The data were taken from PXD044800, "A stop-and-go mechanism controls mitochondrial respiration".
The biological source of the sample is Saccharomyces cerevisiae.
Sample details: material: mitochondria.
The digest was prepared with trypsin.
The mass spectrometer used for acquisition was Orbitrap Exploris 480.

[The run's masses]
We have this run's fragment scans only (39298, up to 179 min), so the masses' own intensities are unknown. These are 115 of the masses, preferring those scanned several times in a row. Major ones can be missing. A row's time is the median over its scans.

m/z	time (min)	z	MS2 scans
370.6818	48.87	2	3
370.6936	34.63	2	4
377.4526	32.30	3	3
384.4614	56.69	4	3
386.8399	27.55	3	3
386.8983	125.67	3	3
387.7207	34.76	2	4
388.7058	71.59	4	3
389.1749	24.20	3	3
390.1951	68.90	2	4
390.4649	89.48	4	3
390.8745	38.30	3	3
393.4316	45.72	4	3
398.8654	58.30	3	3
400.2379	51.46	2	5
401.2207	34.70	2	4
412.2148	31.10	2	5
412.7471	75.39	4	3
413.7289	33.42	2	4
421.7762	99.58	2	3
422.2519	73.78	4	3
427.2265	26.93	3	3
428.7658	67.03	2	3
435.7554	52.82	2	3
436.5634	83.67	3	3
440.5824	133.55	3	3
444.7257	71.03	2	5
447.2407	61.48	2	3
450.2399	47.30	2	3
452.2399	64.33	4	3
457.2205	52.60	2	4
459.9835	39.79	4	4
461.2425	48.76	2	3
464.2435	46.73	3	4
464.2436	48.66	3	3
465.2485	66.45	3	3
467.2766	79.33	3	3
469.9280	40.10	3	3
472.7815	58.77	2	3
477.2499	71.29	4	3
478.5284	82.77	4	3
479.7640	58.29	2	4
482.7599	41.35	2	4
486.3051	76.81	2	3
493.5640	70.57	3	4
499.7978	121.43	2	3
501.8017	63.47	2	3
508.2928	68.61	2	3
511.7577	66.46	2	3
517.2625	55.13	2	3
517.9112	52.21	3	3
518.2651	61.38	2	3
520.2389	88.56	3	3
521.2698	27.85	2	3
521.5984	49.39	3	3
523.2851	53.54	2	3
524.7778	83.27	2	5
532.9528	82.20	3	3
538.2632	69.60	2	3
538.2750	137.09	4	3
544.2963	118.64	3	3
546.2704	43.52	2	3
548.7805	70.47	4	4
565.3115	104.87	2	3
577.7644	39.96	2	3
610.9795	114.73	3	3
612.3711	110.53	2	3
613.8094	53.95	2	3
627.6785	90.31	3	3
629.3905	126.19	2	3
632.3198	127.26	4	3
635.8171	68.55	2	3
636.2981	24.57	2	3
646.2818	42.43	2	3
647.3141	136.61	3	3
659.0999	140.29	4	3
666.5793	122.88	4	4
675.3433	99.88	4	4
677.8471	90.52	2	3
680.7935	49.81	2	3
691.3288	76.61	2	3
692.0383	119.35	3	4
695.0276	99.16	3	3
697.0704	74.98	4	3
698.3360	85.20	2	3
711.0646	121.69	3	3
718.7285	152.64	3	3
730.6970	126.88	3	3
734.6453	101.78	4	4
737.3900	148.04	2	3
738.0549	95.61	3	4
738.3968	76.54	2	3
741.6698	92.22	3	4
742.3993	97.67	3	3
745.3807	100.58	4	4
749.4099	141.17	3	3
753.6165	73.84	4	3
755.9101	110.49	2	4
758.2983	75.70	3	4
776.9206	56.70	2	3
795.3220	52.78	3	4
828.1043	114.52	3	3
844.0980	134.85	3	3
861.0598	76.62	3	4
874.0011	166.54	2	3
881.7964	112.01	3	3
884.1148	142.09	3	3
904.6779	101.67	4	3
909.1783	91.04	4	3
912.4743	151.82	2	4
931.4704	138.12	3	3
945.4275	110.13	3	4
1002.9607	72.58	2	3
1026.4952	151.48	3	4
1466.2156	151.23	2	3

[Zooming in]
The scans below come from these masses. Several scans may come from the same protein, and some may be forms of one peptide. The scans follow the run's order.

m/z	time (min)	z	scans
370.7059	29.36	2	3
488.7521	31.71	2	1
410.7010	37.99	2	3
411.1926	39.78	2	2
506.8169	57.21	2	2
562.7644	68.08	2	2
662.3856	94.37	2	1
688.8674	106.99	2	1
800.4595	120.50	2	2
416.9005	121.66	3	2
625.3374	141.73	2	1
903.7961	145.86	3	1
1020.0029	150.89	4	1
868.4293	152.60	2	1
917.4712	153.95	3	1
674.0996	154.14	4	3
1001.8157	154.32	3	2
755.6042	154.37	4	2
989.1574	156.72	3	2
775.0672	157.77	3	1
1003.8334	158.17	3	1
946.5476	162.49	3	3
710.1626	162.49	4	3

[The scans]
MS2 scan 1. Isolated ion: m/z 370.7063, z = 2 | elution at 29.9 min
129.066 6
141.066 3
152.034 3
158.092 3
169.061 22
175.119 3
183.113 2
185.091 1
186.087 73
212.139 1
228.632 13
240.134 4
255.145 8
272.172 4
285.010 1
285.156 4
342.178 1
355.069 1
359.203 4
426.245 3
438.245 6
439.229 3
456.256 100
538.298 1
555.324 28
Peaks accounted for:
158.092	a2
169.061	b2-NH3
175.119	y1
185.091	int PS
186.087	b2
228.632	y4++
255.145	y2-NH3
272.172	y2
285.156	b3
342.178	y3-NH3
359.203	y3
438.245	y4-H2O
439.229	y4-NH3
456.256	y4
538.298	y5-NH3
555.324	y5
Peptide: GQVPSPR, 0.99

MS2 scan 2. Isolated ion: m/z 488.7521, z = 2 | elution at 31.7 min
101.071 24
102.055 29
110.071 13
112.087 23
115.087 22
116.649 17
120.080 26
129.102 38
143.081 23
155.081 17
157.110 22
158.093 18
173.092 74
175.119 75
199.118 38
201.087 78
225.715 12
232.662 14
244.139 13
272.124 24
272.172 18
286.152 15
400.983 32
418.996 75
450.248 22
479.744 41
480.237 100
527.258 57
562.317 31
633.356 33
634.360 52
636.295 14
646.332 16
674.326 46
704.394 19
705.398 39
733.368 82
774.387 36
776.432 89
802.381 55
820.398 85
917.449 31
Peaks accounted for:
101.071	imm(Q)
102.055	imm(E)
112.087	imm(R-NH3)
120.080	imm(F)
155.081	int PG
157.110	y1-H2O
158.093	y1-NH3
175.119	y1
244.139	b2
286.152	y2-NH3
450.248	y3
479.744	parent-H2O++
480.237	parent-NH3++
527.258	b5
646.332	a6
674.326	b6
733.368	y6
774.387	a7
802.381	b7
820.398	y7
Peptide: RSPGEFQR, 0.99

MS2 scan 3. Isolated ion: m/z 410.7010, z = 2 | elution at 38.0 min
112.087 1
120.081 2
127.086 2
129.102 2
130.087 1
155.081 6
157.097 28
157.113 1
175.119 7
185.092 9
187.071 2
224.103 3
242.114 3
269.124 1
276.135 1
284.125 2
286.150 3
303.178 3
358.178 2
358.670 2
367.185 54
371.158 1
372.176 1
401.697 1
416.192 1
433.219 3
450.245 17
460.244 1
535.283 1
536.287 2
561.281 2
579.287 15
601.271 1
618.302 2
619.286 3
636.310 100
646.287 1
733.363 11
Compared with scan 2, the neutral mass is about 156.10 Da lighter. Shared peaks include scan 2's y1, y3 and y6. Moved by the same mass: scan 2's b5 to 371.158 (b4 here), b7 to 646.287 (b6 here).
Peaks accounted for:
112.087	imm(R-NH3)
120.081	imm(F)
127.086	int PG-CO
155.081	int PG
157.097	a2
175.119	y1
185.092	b2
187.071	int GE
224.103	b3-H2O
242.114	b3
276.135	int FQ
284.125	int PGE
286.150	y2-NH3
303.178	y2
358.178	y6-H2O++
358.670	y6-NH3++
367.185	y6++
371.158	b4
401.697	parent-H2O++
433.219	y3-NH3
450.245	y3
561.281	y4-H2O
579.287	y4
618.302	y5-H2O
619.286	y5-NH3
636.310	y5
646.287	b6
733.363	y6
Peptide: SPGEFQR, 0.99

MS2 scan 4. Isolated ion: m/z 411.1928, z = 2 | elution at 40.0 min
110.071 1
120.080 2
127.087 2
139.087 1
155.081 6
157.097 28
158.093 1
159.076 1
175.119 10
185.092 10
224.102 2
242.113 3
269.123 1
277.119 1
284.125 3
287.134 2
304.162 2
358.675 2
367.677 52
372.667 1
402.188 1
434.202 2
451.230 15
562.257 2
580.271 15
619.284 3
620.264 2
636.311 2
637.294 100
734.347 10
Relative to scan 3, the neutral mass is about 0.98 Da heavier. Shared peaks include that scan's b2, b3 and y1. Shifted by that mass: scan 3's y2 to 304.162, y3 to 451.230, y4 to 580.271, y5 to 637.294, y6 to 734.347.
Peaks accounted for:
120.080	imm(F)
127.087	int PG-CO
155.081	int PG
157.097	a2
158.093	y1-NH3
175.119	y1
185.092	b2
224.102	b3-H2O
242.113	b3
277.119	int EF
284.125	int PGE
287.134	y2-NH3
304.162	y2
358.675	y6-H2O++
367.677	y6++
402.188	parent-H2O++
434.202	y3-NH3
451.230	y3
562.257	y4-H2O
580.271	y4
619.284	y5-H2O
620.264	y5-NH3
637.294	y5
734.347	y6
Peptide: SPGEFQ[Deamidated]R, 0.99

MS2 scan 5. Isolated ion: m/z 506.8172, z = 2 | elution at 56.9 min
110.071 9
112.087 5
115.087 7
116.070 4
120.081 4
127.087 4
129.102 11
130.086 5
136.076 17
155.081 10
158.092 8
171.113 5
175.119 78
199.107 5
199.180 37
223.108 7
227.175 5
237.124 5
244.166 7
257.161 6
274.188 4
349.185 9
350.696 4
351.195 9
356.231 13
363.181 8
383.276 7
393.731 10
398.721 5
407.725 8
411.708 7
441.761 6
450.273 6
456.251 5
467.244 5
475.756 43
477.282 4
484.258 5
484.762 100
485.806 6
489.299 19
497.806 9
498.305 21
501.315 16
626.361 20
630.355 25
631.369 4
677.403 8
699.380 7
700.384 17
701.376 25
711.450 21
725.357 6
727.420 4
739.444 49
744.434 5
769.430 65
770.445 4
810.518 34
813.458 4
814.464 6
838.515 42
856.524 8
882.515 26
Peaks accounted for:
112.087	imm(R-NH3)
158.092	y1-NH3
175.119	y1
199.180	a2
227.175	b2
257.161	y2-NH3
274.188	y2
383.276	b3
393.731	y6++
441.761	y7-NH3++
450.273	y7++
497.806	parent-H2O++
498.305	parent-NH3++
501.315	y4
626.361	b5
630.355	y5
711.450	a6
739.444	b6
769.430	y6-NH3
810.518	a7
838.515	b7
882.515	y7-NH3
Peptide: LIRENLVR, 0.99

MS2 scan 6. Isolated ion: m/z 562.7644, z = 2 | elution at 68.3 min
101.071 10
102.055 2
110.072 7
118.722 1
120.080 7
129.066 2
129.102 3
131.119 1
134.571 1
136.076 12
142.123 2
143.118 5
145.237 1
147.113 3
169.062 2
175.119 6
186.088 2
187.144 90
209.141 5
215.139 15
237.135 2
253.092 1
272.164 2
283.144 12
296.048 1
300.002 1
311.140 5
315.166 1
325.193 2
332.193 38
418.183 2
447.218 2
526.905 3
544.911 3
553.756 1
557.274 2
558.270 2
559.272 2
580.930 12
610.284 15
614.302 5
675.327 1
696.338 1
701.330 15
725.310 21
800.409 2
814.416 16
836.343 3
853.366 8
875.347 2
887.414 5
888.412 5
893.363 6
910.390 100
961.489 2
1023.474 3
Peaks accounted for:
101.071	imm(Q)
136.076	imm(Y)
186.088	int GQ
187.144	a2
215.139	b2
315.166	y2-NH3
332.193	y2
418.183	y6-H2O++
447.218	y3
553.756	parent-H2O++
610.284	y4
725.310	y5
836.343	y6-NH3
853.366	y6
893.363	y7-NH3
910.390	y7
1023.474	y8
Peptide: TLGQDYDE[Methyl]R[Methyl], 0.65 or TLGQDYD[Methyl]E[Methyl]R, 0.20
Same sequence; the site is what is uncertain.

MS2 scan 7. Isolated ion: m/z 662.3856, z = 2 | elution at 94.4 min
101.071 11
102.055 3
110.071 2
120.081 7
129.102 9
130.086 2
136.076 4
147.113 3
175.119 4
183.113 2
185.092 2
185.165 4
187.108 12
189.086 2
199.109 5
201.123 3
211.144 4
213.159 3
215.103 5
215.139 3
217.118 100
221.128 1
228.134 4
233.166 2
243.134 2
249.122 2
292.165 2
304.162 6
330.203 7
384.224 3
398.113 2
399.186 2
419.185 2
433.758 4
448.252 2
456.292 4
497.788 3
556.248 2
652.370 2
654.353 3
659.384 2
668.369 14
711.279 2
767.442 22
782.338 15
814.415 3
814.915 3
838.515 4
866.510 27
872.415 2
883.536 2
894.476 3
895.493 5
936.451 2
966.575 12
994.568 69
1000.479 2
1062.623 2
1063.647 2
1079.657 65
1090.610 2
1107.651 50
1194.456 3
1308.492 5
Peaks accounted for:
101.071	imm(Q)
102.055	y1-H2O
183.113	int LS-H2O
185.165	a2
187.108	int DV-CO
199.109	y2-H2O
201.123	int LS
211.144	int LP
213.159	b2
215.103	int DV
217.118	y2
228.134	int VQ
330.203	y3
384.224	b7++
433.758	b8++
456.292	b4
497.788	b9++
652.370	int PDVVQL
668.369	b6
767.442	b7
838.515	a8
866.510	b8
966.575	a9
994.568	b9
1079.657	a10
1107.651	b10
Peptide: VLSRPDVVQLPT, 0.99

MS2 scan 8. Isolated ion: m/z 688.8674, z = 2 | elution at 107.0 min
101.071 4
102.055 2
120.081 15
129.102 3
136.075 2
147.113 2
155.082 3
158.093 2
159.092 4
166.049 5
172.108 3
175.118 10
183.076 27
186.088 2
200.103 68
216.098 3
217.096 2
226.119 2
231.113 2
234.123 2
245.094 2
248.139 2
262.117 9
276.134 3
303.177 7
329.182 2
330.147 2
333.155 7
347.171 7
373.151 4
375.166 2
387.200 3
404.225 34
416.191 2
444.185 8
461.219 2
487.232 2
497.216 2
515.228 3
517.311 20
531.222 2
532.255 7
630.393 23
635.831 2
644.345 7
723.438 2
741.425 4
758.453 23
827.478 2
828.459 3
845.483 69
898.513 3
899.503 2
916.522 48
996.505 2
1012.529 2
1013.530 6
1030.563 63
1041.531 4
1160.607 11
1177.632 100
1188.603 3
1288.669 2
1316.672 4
Peaks accounted for:
101.071	imm(Q)
120.081	imm(F)
158.093	y1-NH3
172.108	a2
175.118	y1
183.076	b2-NH3
186.088	int NA
200.103	b2
216.098	int SQ
234.123	int FN-CO
248.139	int QF-CO
262.117	int FN
276.134	int QF
303.177	y2
329.182	int SQL
330.147	b3-NH3
333.155	int FNA
347.171	b3
387.200	y3-NH3
404.225	y3
444.185	b4-NH3
461.219	b4
515.228	b5-NH3
517.311	y4
532.255	b5
630.393	y5
644.345	y11-H2O++
741.425	y6-NH3
758.453	y6
827.478	y7-H2O
828.459	y7-NH3
845.483	y7
898.513	y8-H2O
916.522	y8
1013.530	y9-NH3
1030.563	y9
1160.607	y10-NH3
1177.632	y10
1288.669	y11-NH3
Peptide: AQFNASQLITQR, 0.99

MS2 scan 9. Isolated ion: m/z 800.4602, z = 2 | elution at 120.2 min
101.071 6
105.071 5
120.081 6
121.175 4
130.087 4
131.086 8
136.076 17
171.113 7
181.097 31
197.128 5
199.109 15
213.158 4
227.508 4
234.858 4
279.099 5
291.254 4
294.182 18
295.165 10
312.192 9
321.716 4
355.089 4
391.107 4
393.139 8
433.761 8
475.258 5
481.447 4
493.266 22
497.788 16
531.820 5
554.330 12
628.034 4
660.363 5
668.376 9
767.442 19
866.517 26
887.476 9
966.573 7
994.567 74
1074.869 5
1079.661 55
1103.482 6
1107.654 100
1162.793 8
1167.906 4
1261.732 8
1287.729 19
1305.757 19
Relative to scan 7, this peptide measures about 276.15 Da heavier. Shared peaks include scan 7's b2, b6, b7, b8, b8++, b9, b9++ and b10. Shifted by that mass: scan 7's y2 to 493.266 (y4 here).
Peaks accounted for:
101.071	imm(Q)
136.076	imm(Y)
171.113	int PT-CO
181.097	int PT-H2O
199.109	int PT
213.158	b2
294.182	int LPT-H2O
295.165	y2
312.192	int LPT
433.761	b8++
475.258	y4-H2O
493.266	y4
497.788	b9++
554.330	b10++
668.376	b6
767.442	b7
866.517	b8
966.573	a9
994.567	b9
1079.661	a10
1107.654	b10
1305.757	b12
Peptide: VLSRPDVVQLPTIY, 0.99

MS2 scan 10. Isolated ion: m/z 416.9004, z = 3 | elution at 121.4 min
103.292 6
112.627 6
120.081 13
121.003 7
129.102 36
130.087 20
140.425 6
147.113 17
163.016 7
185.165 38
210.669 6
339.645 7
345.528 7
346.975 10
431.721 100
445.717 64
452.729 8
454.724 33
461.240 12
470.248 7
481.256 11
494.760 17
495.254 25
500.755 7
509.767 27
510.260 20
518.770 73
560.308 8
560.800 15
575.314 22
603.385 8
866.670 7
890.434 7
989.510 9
Peaks accounted for:
129.102	y1-H2O
130.087	y1-NH3
147.113	y1
185.165	a2
461.240	y8-H2O++
470.248	y8++
509.767	y9-H2O++
510.260	y9-NH3++
518.770	y9++
575.314	y10++
890.434	b8
989.510	b9
Peptide: VLPSIVNEVLK and a calcium ion in place of two protons (+37.947 Da), position not fixed by the fragments, 0.90

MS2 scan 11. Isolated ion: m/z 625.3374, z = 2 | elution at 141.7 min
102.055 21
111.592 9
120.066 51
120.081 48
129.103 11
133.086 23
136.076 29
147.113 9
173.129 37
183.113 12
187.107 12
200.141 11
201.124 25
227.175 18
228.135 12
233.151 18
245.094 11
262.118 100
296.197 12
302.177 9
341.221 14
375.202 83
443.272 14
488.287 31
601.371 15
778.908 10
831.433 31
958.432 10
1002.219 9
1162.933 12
Peaks accounted for:
102.055	y1-H2O
120.066	y1
120.081	imm(F)
173.129	int SI-CO
183.113	int SI-H2O
187.107	int VS
200.141	int NI-CO
201.124	int SI
227.175	int IL
228.135	int NI
233.151	y2
245.094	b2-NH3
262.118	b2
302.177	y3-H2O
341.221	int NIL
375.202	b3
488.287	b4
601.371	b5
831.433	b7
Peptide: FNILLDDVSIT, 0.99

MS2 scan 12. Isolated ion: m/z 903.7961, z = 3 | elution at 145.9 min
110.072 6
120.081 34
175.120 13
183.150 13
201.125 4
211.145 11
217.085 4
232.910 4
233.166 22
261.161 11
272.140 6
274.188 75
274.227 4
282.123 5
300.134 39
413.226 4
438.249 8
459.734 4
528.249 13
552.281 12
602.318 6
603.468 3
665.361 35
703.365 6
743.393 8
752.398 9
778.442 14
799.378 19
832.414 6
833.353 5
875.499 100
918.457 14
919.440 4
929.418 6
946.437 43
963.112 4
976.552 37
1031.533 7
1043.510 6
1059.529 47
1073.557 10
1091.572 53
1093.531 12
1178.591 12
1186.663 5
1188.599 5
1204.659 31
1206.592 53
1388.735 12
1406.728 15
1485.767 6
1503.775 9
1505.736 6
Peaks accounted for:
110.072	imm(H)
120.081	imm(F)
175.120	y1
183.150	int PI-CO
211.145	int PI
233.166	a2
261.161	b2
272.140	int PW[Oxidation]-CO
274.188	y2
300.134	int PW[Oxidation]
438.249	y7++
528.249	int PW[Oxidation]LD
552.281	y4
602.318	int PIIYD
665.361	y5
743.393	y12-H2O++
752.398	y12++
778.442	y6
799.378	b7
875.499	y7
929.418	b8-NH3
946.437	b8
976.552	y8
1031.533	a9
1059.529	b9
1073.557	y9-H2O
1091.572	y9
1186.663	y10-H2O
1188.599	b10-H2O
1204.659	y10
1206.592	b10
1388.735	y11-H2O
1406.728	y11
1485.767	y12-H2O
1503.775	y12
1505.736	b12
Peptide: IFNEGTHFIFPW[Oxidation]LDTPIIYDVR, 0.90

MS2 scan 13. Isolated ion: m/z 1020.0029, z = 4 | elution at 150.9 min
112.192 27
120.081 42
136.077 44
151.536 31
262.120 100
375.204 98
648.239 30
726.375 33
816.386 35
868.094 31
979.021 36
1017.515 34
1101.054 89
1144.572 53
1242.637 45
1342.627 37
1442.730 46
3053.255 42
Peaks accounted for:
120.081	imm(F)
136.077	imm(Y)
262.120	b2
375.204	b3
816.386	y7
1017.515	b9
1101.054	y19++
1144.572	y20++
1242.637	y10
1442.730	y12
Peptide: FNILLDDVSITYM[Oxidation]TFSPEFTNAVEAK[Carbamidomethyl]QIAQQDAQR, 0.35

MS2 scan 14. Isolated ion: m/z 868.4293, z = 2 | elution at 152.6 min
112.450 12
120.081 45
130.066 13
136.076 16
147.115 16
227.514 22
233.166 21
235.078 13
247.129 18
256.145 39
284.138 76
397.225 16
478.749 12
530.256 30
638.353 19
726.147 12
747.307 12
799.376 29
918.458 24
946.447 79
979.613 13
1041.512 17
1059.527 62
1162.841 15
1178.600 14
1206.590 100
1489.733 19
Compared with scan 12, this peptide measures about 973.52 Da lighter. The peaks in common include that scan's b7, b8, b9 and b10. Moved by the same mass: scan 12's y12 to 530.256 (y4 here).
Peaks accounted for:
120.081	imm(F)
233.166	a2
247.129	y2
256.145	int PW-CO
284.138	int PW
397.225	int PWL
530.256	y4
799.376	b7
946.447	b8
1041.512	b9-H2O
1059.527	b9
1178.600	a10
1206.590	b10
1489.733	b12
Peptide: IFNEGTHFIFPWLD, 0.80

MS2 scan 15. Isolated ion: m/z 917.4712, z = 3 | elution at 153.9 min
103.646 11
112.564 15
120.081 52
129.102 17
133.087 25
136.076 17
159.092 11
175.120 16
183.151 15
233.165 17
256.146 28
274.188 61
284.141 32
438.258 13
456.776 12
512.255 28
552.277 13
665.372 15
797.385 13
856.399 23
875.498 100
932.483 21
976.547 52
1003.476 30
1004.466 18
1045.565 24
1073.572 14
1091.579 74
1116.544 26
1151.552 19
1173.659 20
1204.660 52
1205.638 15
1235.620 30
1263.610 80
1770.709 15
Peaks accounted for:
120.081	imm(F)
136.076	imm(Y)
159.092	imm(W)
175.120	y1
233.165	a2
256.146	int PW-CO
274.188	y2
284.141	int PW
438.258	y7++
512.255	int PWLD
552.277	y4
665.372	y5
856.399	b7
875.498	y7
976.547	y8
1003.476	b8
1073.572	y9-H2O
1091.579	y9
1116.544	b9
1204.660	y10
1235.620	a10
1263.610	b10
Peptide: IFNEGTH[Carbamidomethyl]FIFPWLDTPIIYDVR, 0.40 or [Carbamidomethyl]-IFNEGTHFIFPWLDTPIIYDVR, 0.25 or IFNE[Carbamidomethyl]GTHFIFPWLDTPIIYDVR, 0.05
Same sequence; the site is what is uncertain.

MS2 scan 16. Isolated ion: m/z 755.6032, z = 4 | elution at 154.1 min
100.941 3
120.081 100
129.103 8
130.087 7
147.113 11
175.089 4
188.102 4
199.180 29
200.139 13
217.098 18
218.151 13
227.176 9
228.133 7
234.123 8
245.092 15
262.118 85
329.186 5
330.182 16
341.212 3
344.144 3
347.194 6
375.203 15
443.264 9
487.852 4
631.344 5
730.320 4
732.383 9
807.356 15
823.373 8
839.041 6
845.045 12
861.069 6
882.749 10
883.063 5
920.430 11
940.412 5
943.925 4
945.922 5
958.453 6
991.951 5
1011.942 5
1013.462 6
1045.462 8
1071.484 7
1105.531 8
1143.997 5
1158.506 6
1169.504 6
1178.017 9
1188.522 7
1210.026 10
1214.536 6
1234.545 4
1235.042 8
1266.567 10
Peaks accounted for:
120.081	imm(F)
129.103	y1-H2O
130.087	y1-NH3
147.113	y1
199.180	int IL-CO
200.139	y2-H2O
218.151	y2
227.176	int IL
228.133	int NI
234.123	a2
245.092	b2-NH3
262.118	b2
329.186	y3-H2O
344.144	int LDD
347.194	y3
375.203	b3
631.344	y6
732.383	y7
1013.462	y18-CH4SO++
1045.462	y18++
1143.997	y20-NH3++
1178.017	y21-CH4SO++
1210.026	y21++
1266.567	y22++
Peptide: FNILLDDVSITYM[Oxidation]TFSPEFTNAVEAK plus a calcium ion in place of two protons (+37.947 Da), site not determined, 0.40

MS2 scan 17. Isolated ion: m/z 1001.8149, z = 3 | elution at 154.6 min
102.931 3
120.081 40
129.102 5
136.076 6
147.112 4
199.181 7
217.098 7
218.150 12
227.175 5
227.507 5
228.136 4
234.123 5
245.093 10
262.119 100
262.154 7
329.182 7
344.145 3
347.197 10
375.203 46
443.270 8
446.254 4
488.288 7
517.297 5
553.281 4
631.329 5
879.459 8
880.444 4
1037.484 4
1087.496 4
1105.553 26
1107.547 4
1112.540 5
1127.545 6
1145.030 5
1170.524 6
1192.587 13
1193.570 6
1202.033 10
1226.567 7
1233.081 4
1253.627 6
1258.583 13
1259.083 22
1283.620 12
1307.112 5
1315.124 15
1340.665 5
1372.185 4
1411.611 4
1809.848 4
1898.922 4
Relative to scan 11, this peptide measures about 1753.76 Da heavier. Shared peaks include that scan's b2, b3 and b4.
Peaks accounted for:
120.081	imm(F)
129.102	y1-H2O
136.076	imm(Y)
147.112	y1
199.181	int IL-CO
218.150	y2
227.175	int IL
228.136	int NI
234.123	a2
245.093	b2-NH3
262.119	b2
329.182	y3-H2O
347.197	y3
375.203	b3
488.288	b4
517.297	y5
553.281	y10++
879.459	y8
1105.553	y10
1192.587	y11
1202.033	y21++
1253.627	b11
1258.583	y22++
1259.083	y22++ isotope
1315.124	y23++
Peptide: FNILLDDVSITYM[Oxidation]TFSPEFTNAVEAK + a sodium ion in place of a proton (+21.982 Da) (site open), 0.90

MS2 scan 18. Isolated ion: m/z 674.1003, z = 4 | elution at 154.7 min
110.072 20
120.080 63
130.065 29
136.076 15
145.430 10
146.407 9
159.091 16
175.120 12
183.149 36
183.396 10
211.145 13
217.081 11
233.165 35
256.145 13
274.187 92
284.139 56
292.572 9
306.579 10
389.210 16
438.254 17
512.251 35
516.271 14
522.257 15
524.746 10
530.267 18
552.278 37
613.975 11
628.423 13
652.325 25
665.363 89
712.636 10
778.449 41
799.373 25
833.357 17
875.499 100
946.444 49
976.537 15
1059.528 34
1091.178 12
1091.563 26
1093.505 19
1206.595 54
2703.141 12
Compared with scan 12, the neutral mass is about 15.99 Da lighter. Recurring here: scan 12's y2, y4, y5, y6, y7, y7++, y8 and y9.
Peaks accounted for:
110.072	imm(H)
120.080	imm(F)
136.076	imm(Y)
159.091	imm(W)
175.120	y1
183.149	int PI-CO
211.145	int PI
217.081	int DT
233.165	a2
256.145	int PW-CO
274.187	y2
284.139	int PW
389.210	y3
438.254	y7++
512.251	int PWLD
530.267	b9++
552.278	y4
652.325	b11++
665.363	y5
778.449	y6
799.373	b7
875.499	y7
946.444	b8
976.537	y8
1059.528	b9
1091.563	y9
1206.595	b10
Peptide: IFNEGTHFIFPWLDTPIIYDVR, 0.99

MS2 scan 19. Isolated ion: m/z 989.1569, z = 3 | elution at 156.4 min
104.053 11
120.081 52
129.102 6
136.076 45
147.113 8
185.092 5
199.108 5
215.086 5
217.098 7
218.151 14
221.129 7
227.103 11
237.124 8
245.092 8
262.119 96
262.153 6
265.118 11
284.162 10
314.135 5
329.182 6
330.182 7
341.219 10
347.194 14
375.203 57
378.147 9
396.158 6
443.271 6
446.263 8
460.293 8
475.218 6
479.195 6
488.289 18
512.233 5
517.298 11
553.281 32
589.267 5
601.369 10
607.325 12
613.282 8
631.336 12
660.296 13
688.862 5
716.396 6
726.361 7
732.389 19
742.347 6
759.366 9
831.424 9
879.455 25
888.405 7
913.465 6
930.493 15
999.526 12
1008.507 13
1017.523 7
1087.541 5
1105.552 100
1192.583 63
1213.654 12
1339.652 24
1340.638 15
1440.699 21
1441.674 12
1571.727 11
Against scan 11, this peptide measures about 1715.79 Da heavier. The peaks in common include scan 11's b2, b3, b4, b5 and b7.
Peaks accounted for:
104.053	imm(M)
120.081	imm(F)
129.102	y1-H2O
136.076	imm(Y)
147.113	y1
185.092	int SP
199.108	int PE-CO
218.151	y2
227.103	int PE
237.124	int TY-CO
245.092	b2-NH3
262.119	b2
265.118	int TY
314.135	int SPE
329.182	y3-H2O
341.219	int NIL
347.194	y3
375.203	b3
378.147	int TYM-H2O
396.158	int TYM
446.263	y4
460.293	a4
475.218	int PEFT
488.289	b4
517.298	y5
553.281	y10++
601.369	b5
631.336	y6
660.296	int PEFTNA
716.396	b6
732.389	y7
831.424	b7
879.455	y8
913.465	b8-NH3
930.493	b8
999.526	b9-H2O
1008.507	y9
1017.523	b9
1087.541	y10-H2O
1105.552	y10
1192.583	y11
1213.654	b11-H2O
1339.652	y12
1440.699	y13
1571.727	y14
Peptide: FNILLDDVSITYMTFSPEFTNAVEAK, 0.99

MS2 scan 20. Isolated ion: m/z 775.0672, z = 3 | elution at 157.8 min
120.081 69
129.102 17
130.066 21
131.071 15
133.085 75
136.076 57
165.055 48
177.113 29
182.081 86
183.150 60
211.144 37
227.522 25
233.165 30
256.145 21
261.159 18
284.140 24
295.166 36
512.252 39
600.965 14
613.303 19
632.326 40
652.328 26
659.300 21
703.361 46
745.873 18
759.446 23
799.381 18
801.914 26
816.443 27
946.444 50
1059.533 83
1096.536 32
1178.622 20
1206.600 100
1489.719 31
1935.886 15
Against scan 18, the neutral mass is about 370.19 Da lighter. The peaks in common include scan 18's b7, b8, b9, b10 and b11++. Moved by the same mass: scan 18's y4 to 182.081 (y1 here), y5 to 295.166 (y2 here).
Peaks accounted for:
120.081	imm(F)
136.076	imm(Y)
182.081	y1
183.150	int PI-CO
211.144	int PI
233.165	a2
256.145	int PW-CO
261.159	b2
284.140	int PW
295.166	y2
512.252	int PWLD
613.303	int PWLDT
652.328	b11++
703.361	y6-H2O
799.381	b7
801.914	b13++
816.443	y7-H2O
946.444	b8
1059.533	b9
1096.536	y18-H2O++
1206.600	b10
1489.719	b12
Peptide: IFNEGTHFIFPWLDTPIIY, 0.99

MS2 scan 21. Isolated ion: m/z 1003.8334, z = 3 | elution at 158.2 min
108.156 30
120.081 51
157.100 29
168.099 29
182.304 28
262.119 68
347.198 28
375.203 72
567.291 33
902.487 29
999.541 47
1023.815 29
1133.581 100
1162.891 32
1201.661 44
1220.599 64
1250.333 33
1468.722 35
Peaks accounted for:
120.081	imm(F)
262.119	b2
375.203	b3
567.291	y10++
1133.581	y10
1220.599	y11
1468.722	y13
Peptide: FNILLDDVSITYM[Oxidation]TFSPE[Methyl]FTNAVE[Methyl]AK, 0.35

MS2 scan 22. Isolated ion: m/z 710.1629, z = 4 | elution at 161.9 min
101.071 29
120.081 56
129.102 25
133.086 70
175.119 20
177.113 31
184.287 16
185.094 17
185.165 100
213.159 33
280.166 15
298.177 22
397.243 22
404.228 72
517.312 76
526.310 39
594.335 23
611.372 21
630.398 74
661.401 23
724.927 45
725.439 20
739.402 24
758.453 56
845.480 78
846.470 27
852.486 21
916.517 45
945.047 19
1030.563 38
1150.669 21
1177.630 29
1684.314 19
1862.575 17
Relative to scan 8, this peptide measures about 1460.90 Da heavier. Shared peaks include scan 8's y3, y4, y5, y6, y7, y8, y9 and y10.
Peaks accounted for:
101.071	imm(Q)
120.081	imm(F)
175.119	y1
185.094	int PS
185.165	a2
213.159	b2
280.166	int LPS-H2O
298.177	int LPS
397.243	b4
404.228	y3
517.312	y4
630.398	y5
758.453	y6
845.480	y7
852.486	b8
916.517	y8
1030.563	y9
1177.630	y10
Peptide: VLPSIVNEVLKAVVAQFNASQLITQR, 0.90

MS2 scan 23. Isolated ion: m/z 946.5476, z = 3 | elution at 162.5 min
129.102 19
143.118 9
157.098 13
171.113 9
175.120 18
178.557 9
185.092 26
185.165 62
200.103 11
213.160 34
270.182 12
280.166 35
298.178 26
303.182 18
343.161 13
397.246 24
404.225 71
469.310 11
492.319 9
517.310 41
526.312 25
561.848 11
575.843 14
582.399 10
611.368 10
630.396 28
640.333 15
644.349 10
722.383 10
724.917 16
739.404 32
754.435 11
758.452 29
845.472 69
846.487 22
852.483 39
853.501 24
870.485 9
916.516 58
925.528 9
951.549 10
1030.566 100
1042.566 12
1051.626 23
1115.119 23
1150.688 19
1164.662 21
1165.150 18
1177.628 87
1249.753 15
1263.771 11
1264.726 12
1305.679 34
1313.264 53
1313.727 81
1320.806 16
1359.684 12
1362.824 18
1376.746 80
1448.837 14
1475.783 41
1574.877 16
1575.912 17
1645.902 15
The same neutral mass as scan 22, in a different charge state. The peaks in common include scan 22's y3, y4, y5, y6, y7, y8, y9 and y10.
Peaks accounted for:
143.118	int AV-CO
157.098	int PS-CO
171.113	int AV
175.120	y1
185.092	int PS
185.165	a2
200.103	int AQ
213.160	b2
270.182	int AVV
280.166	int LPS-H2O
298.178	int LPS
303.182	y2
343.161	int VNE
397.246	b4
404.225	y3
492.319	b5-H2O
517.310	y4
630.396	y5
640.333	int PSIVNE
644.349	y11-H2O++
758.452	y6
845.472	y7
852.483	b8
916.516	y8
951.549	b9
1030.566	y9
1115.119	y20++
1164.662	y21++
1177.628	y10
1263.771	b12
1264.726	y23++
1305.679	y11
1313.264	y24++
1359.684	y12-NH3
1362.824	b13
1376.746	y12
1475.783	y13
1574.877	y14
1645.902	y15
Peptide: VLPSIVNEVLKAVVAQFNASQLITQR, 0.99

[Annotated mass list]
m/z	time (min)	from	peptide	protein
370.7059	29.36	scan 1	GQVPSPR	PHB2
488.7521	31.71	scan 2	RSPGEFQR	PHB2
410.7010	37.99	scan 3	SPGEFQR	PHB2
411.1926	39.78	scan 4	SPGEFQ[Deamidated]R	PHB2
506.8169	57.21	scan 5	LIRENLVR	PHB2
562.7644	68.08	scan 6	TLGQDYDE[Methyl]R[Methyl] (site uncertain)	PHB2
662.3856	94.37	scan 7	VLSRPDVVQLPT	PHB2
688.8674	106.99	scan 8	AQFNASQLITQR	PHB2
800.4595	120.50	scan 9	VLSRPDVVQLPTIY	PHB2
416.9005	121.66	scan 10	VLPSIVNEVLK + a calcium ion in place of two protons (+37.947 Da) (site open)	PHB2
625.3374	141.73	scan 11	FNILLDDVSIT	PHB2
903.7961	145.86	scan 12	IFNEGTHFIFPW[Oxidation]LDTPIIYDVR	PHB2
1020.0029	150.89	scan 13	FNILLDDVSITYM[Oxidation]TFSPEFTNAVEAK[Carbamidomethyl]QIAQQDAQR (only a guess)	PHB2, if the peptide is right
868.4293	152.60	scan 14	IFNEGTHFIFPWLD (uncertain)	PHB2, if the peptide is right
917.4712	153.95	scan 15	IFNEGTH[Carbamidomethyl]FIFPWLDTPIIYDVR (only a guess)	PHB2, if the peptide is right
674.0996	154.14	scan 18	IFNEGTHFIFPWLDTPIIYDVR	PHB2
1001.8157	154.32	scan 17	FNILLDDVSITYM[Oxidation]TFSPEFTNAVEAK with a sodium ion in place of a proton (+21.982 Da) (unlocalised)	PHB2
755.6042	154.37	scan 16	FNILLDDVSITYM[Oxidation]TFSPEFTNAVEAK and a calcium ion in place of two protons (+37.947 Da), position not fixed by the fragments (only a guess)	PHB2, if the peptide is right
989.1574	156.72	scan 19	FNILLDDVSITYMTFSPEFTNAVEAK	PHB2
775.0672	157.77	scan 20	IFNEGTHFIFPWLDTPIIY	PHB2
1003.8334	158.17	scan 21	FNILLDDVSITYM[Oxidation]TFSPE[Methyl]FTNAVE[Methyl]AK (only a guess)	PHB2, if the peptide is right
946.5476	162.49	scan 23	VLPSIVNEVLKAVVAQFNASQLITQR	PHB2
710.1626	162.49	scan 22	VLPSIVNEVLKAVVAQFNASQLITQR	PHB2

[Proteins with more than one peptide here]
- Scans 1, 2, 3, 4, 5, 6, 7, 8, 9, 10, 11, 12, 17, 18, 19, 20, 22 and 23: 14 peptides of Prohibitin-2 (PHB2, P50085). These scans cover residues 3-10, 29-35, 80-101, 125-138, 140-174, 180-187 and 192-217 of its 310 residues. Scans 13, 14, 15, 16 and 21 may belong here too.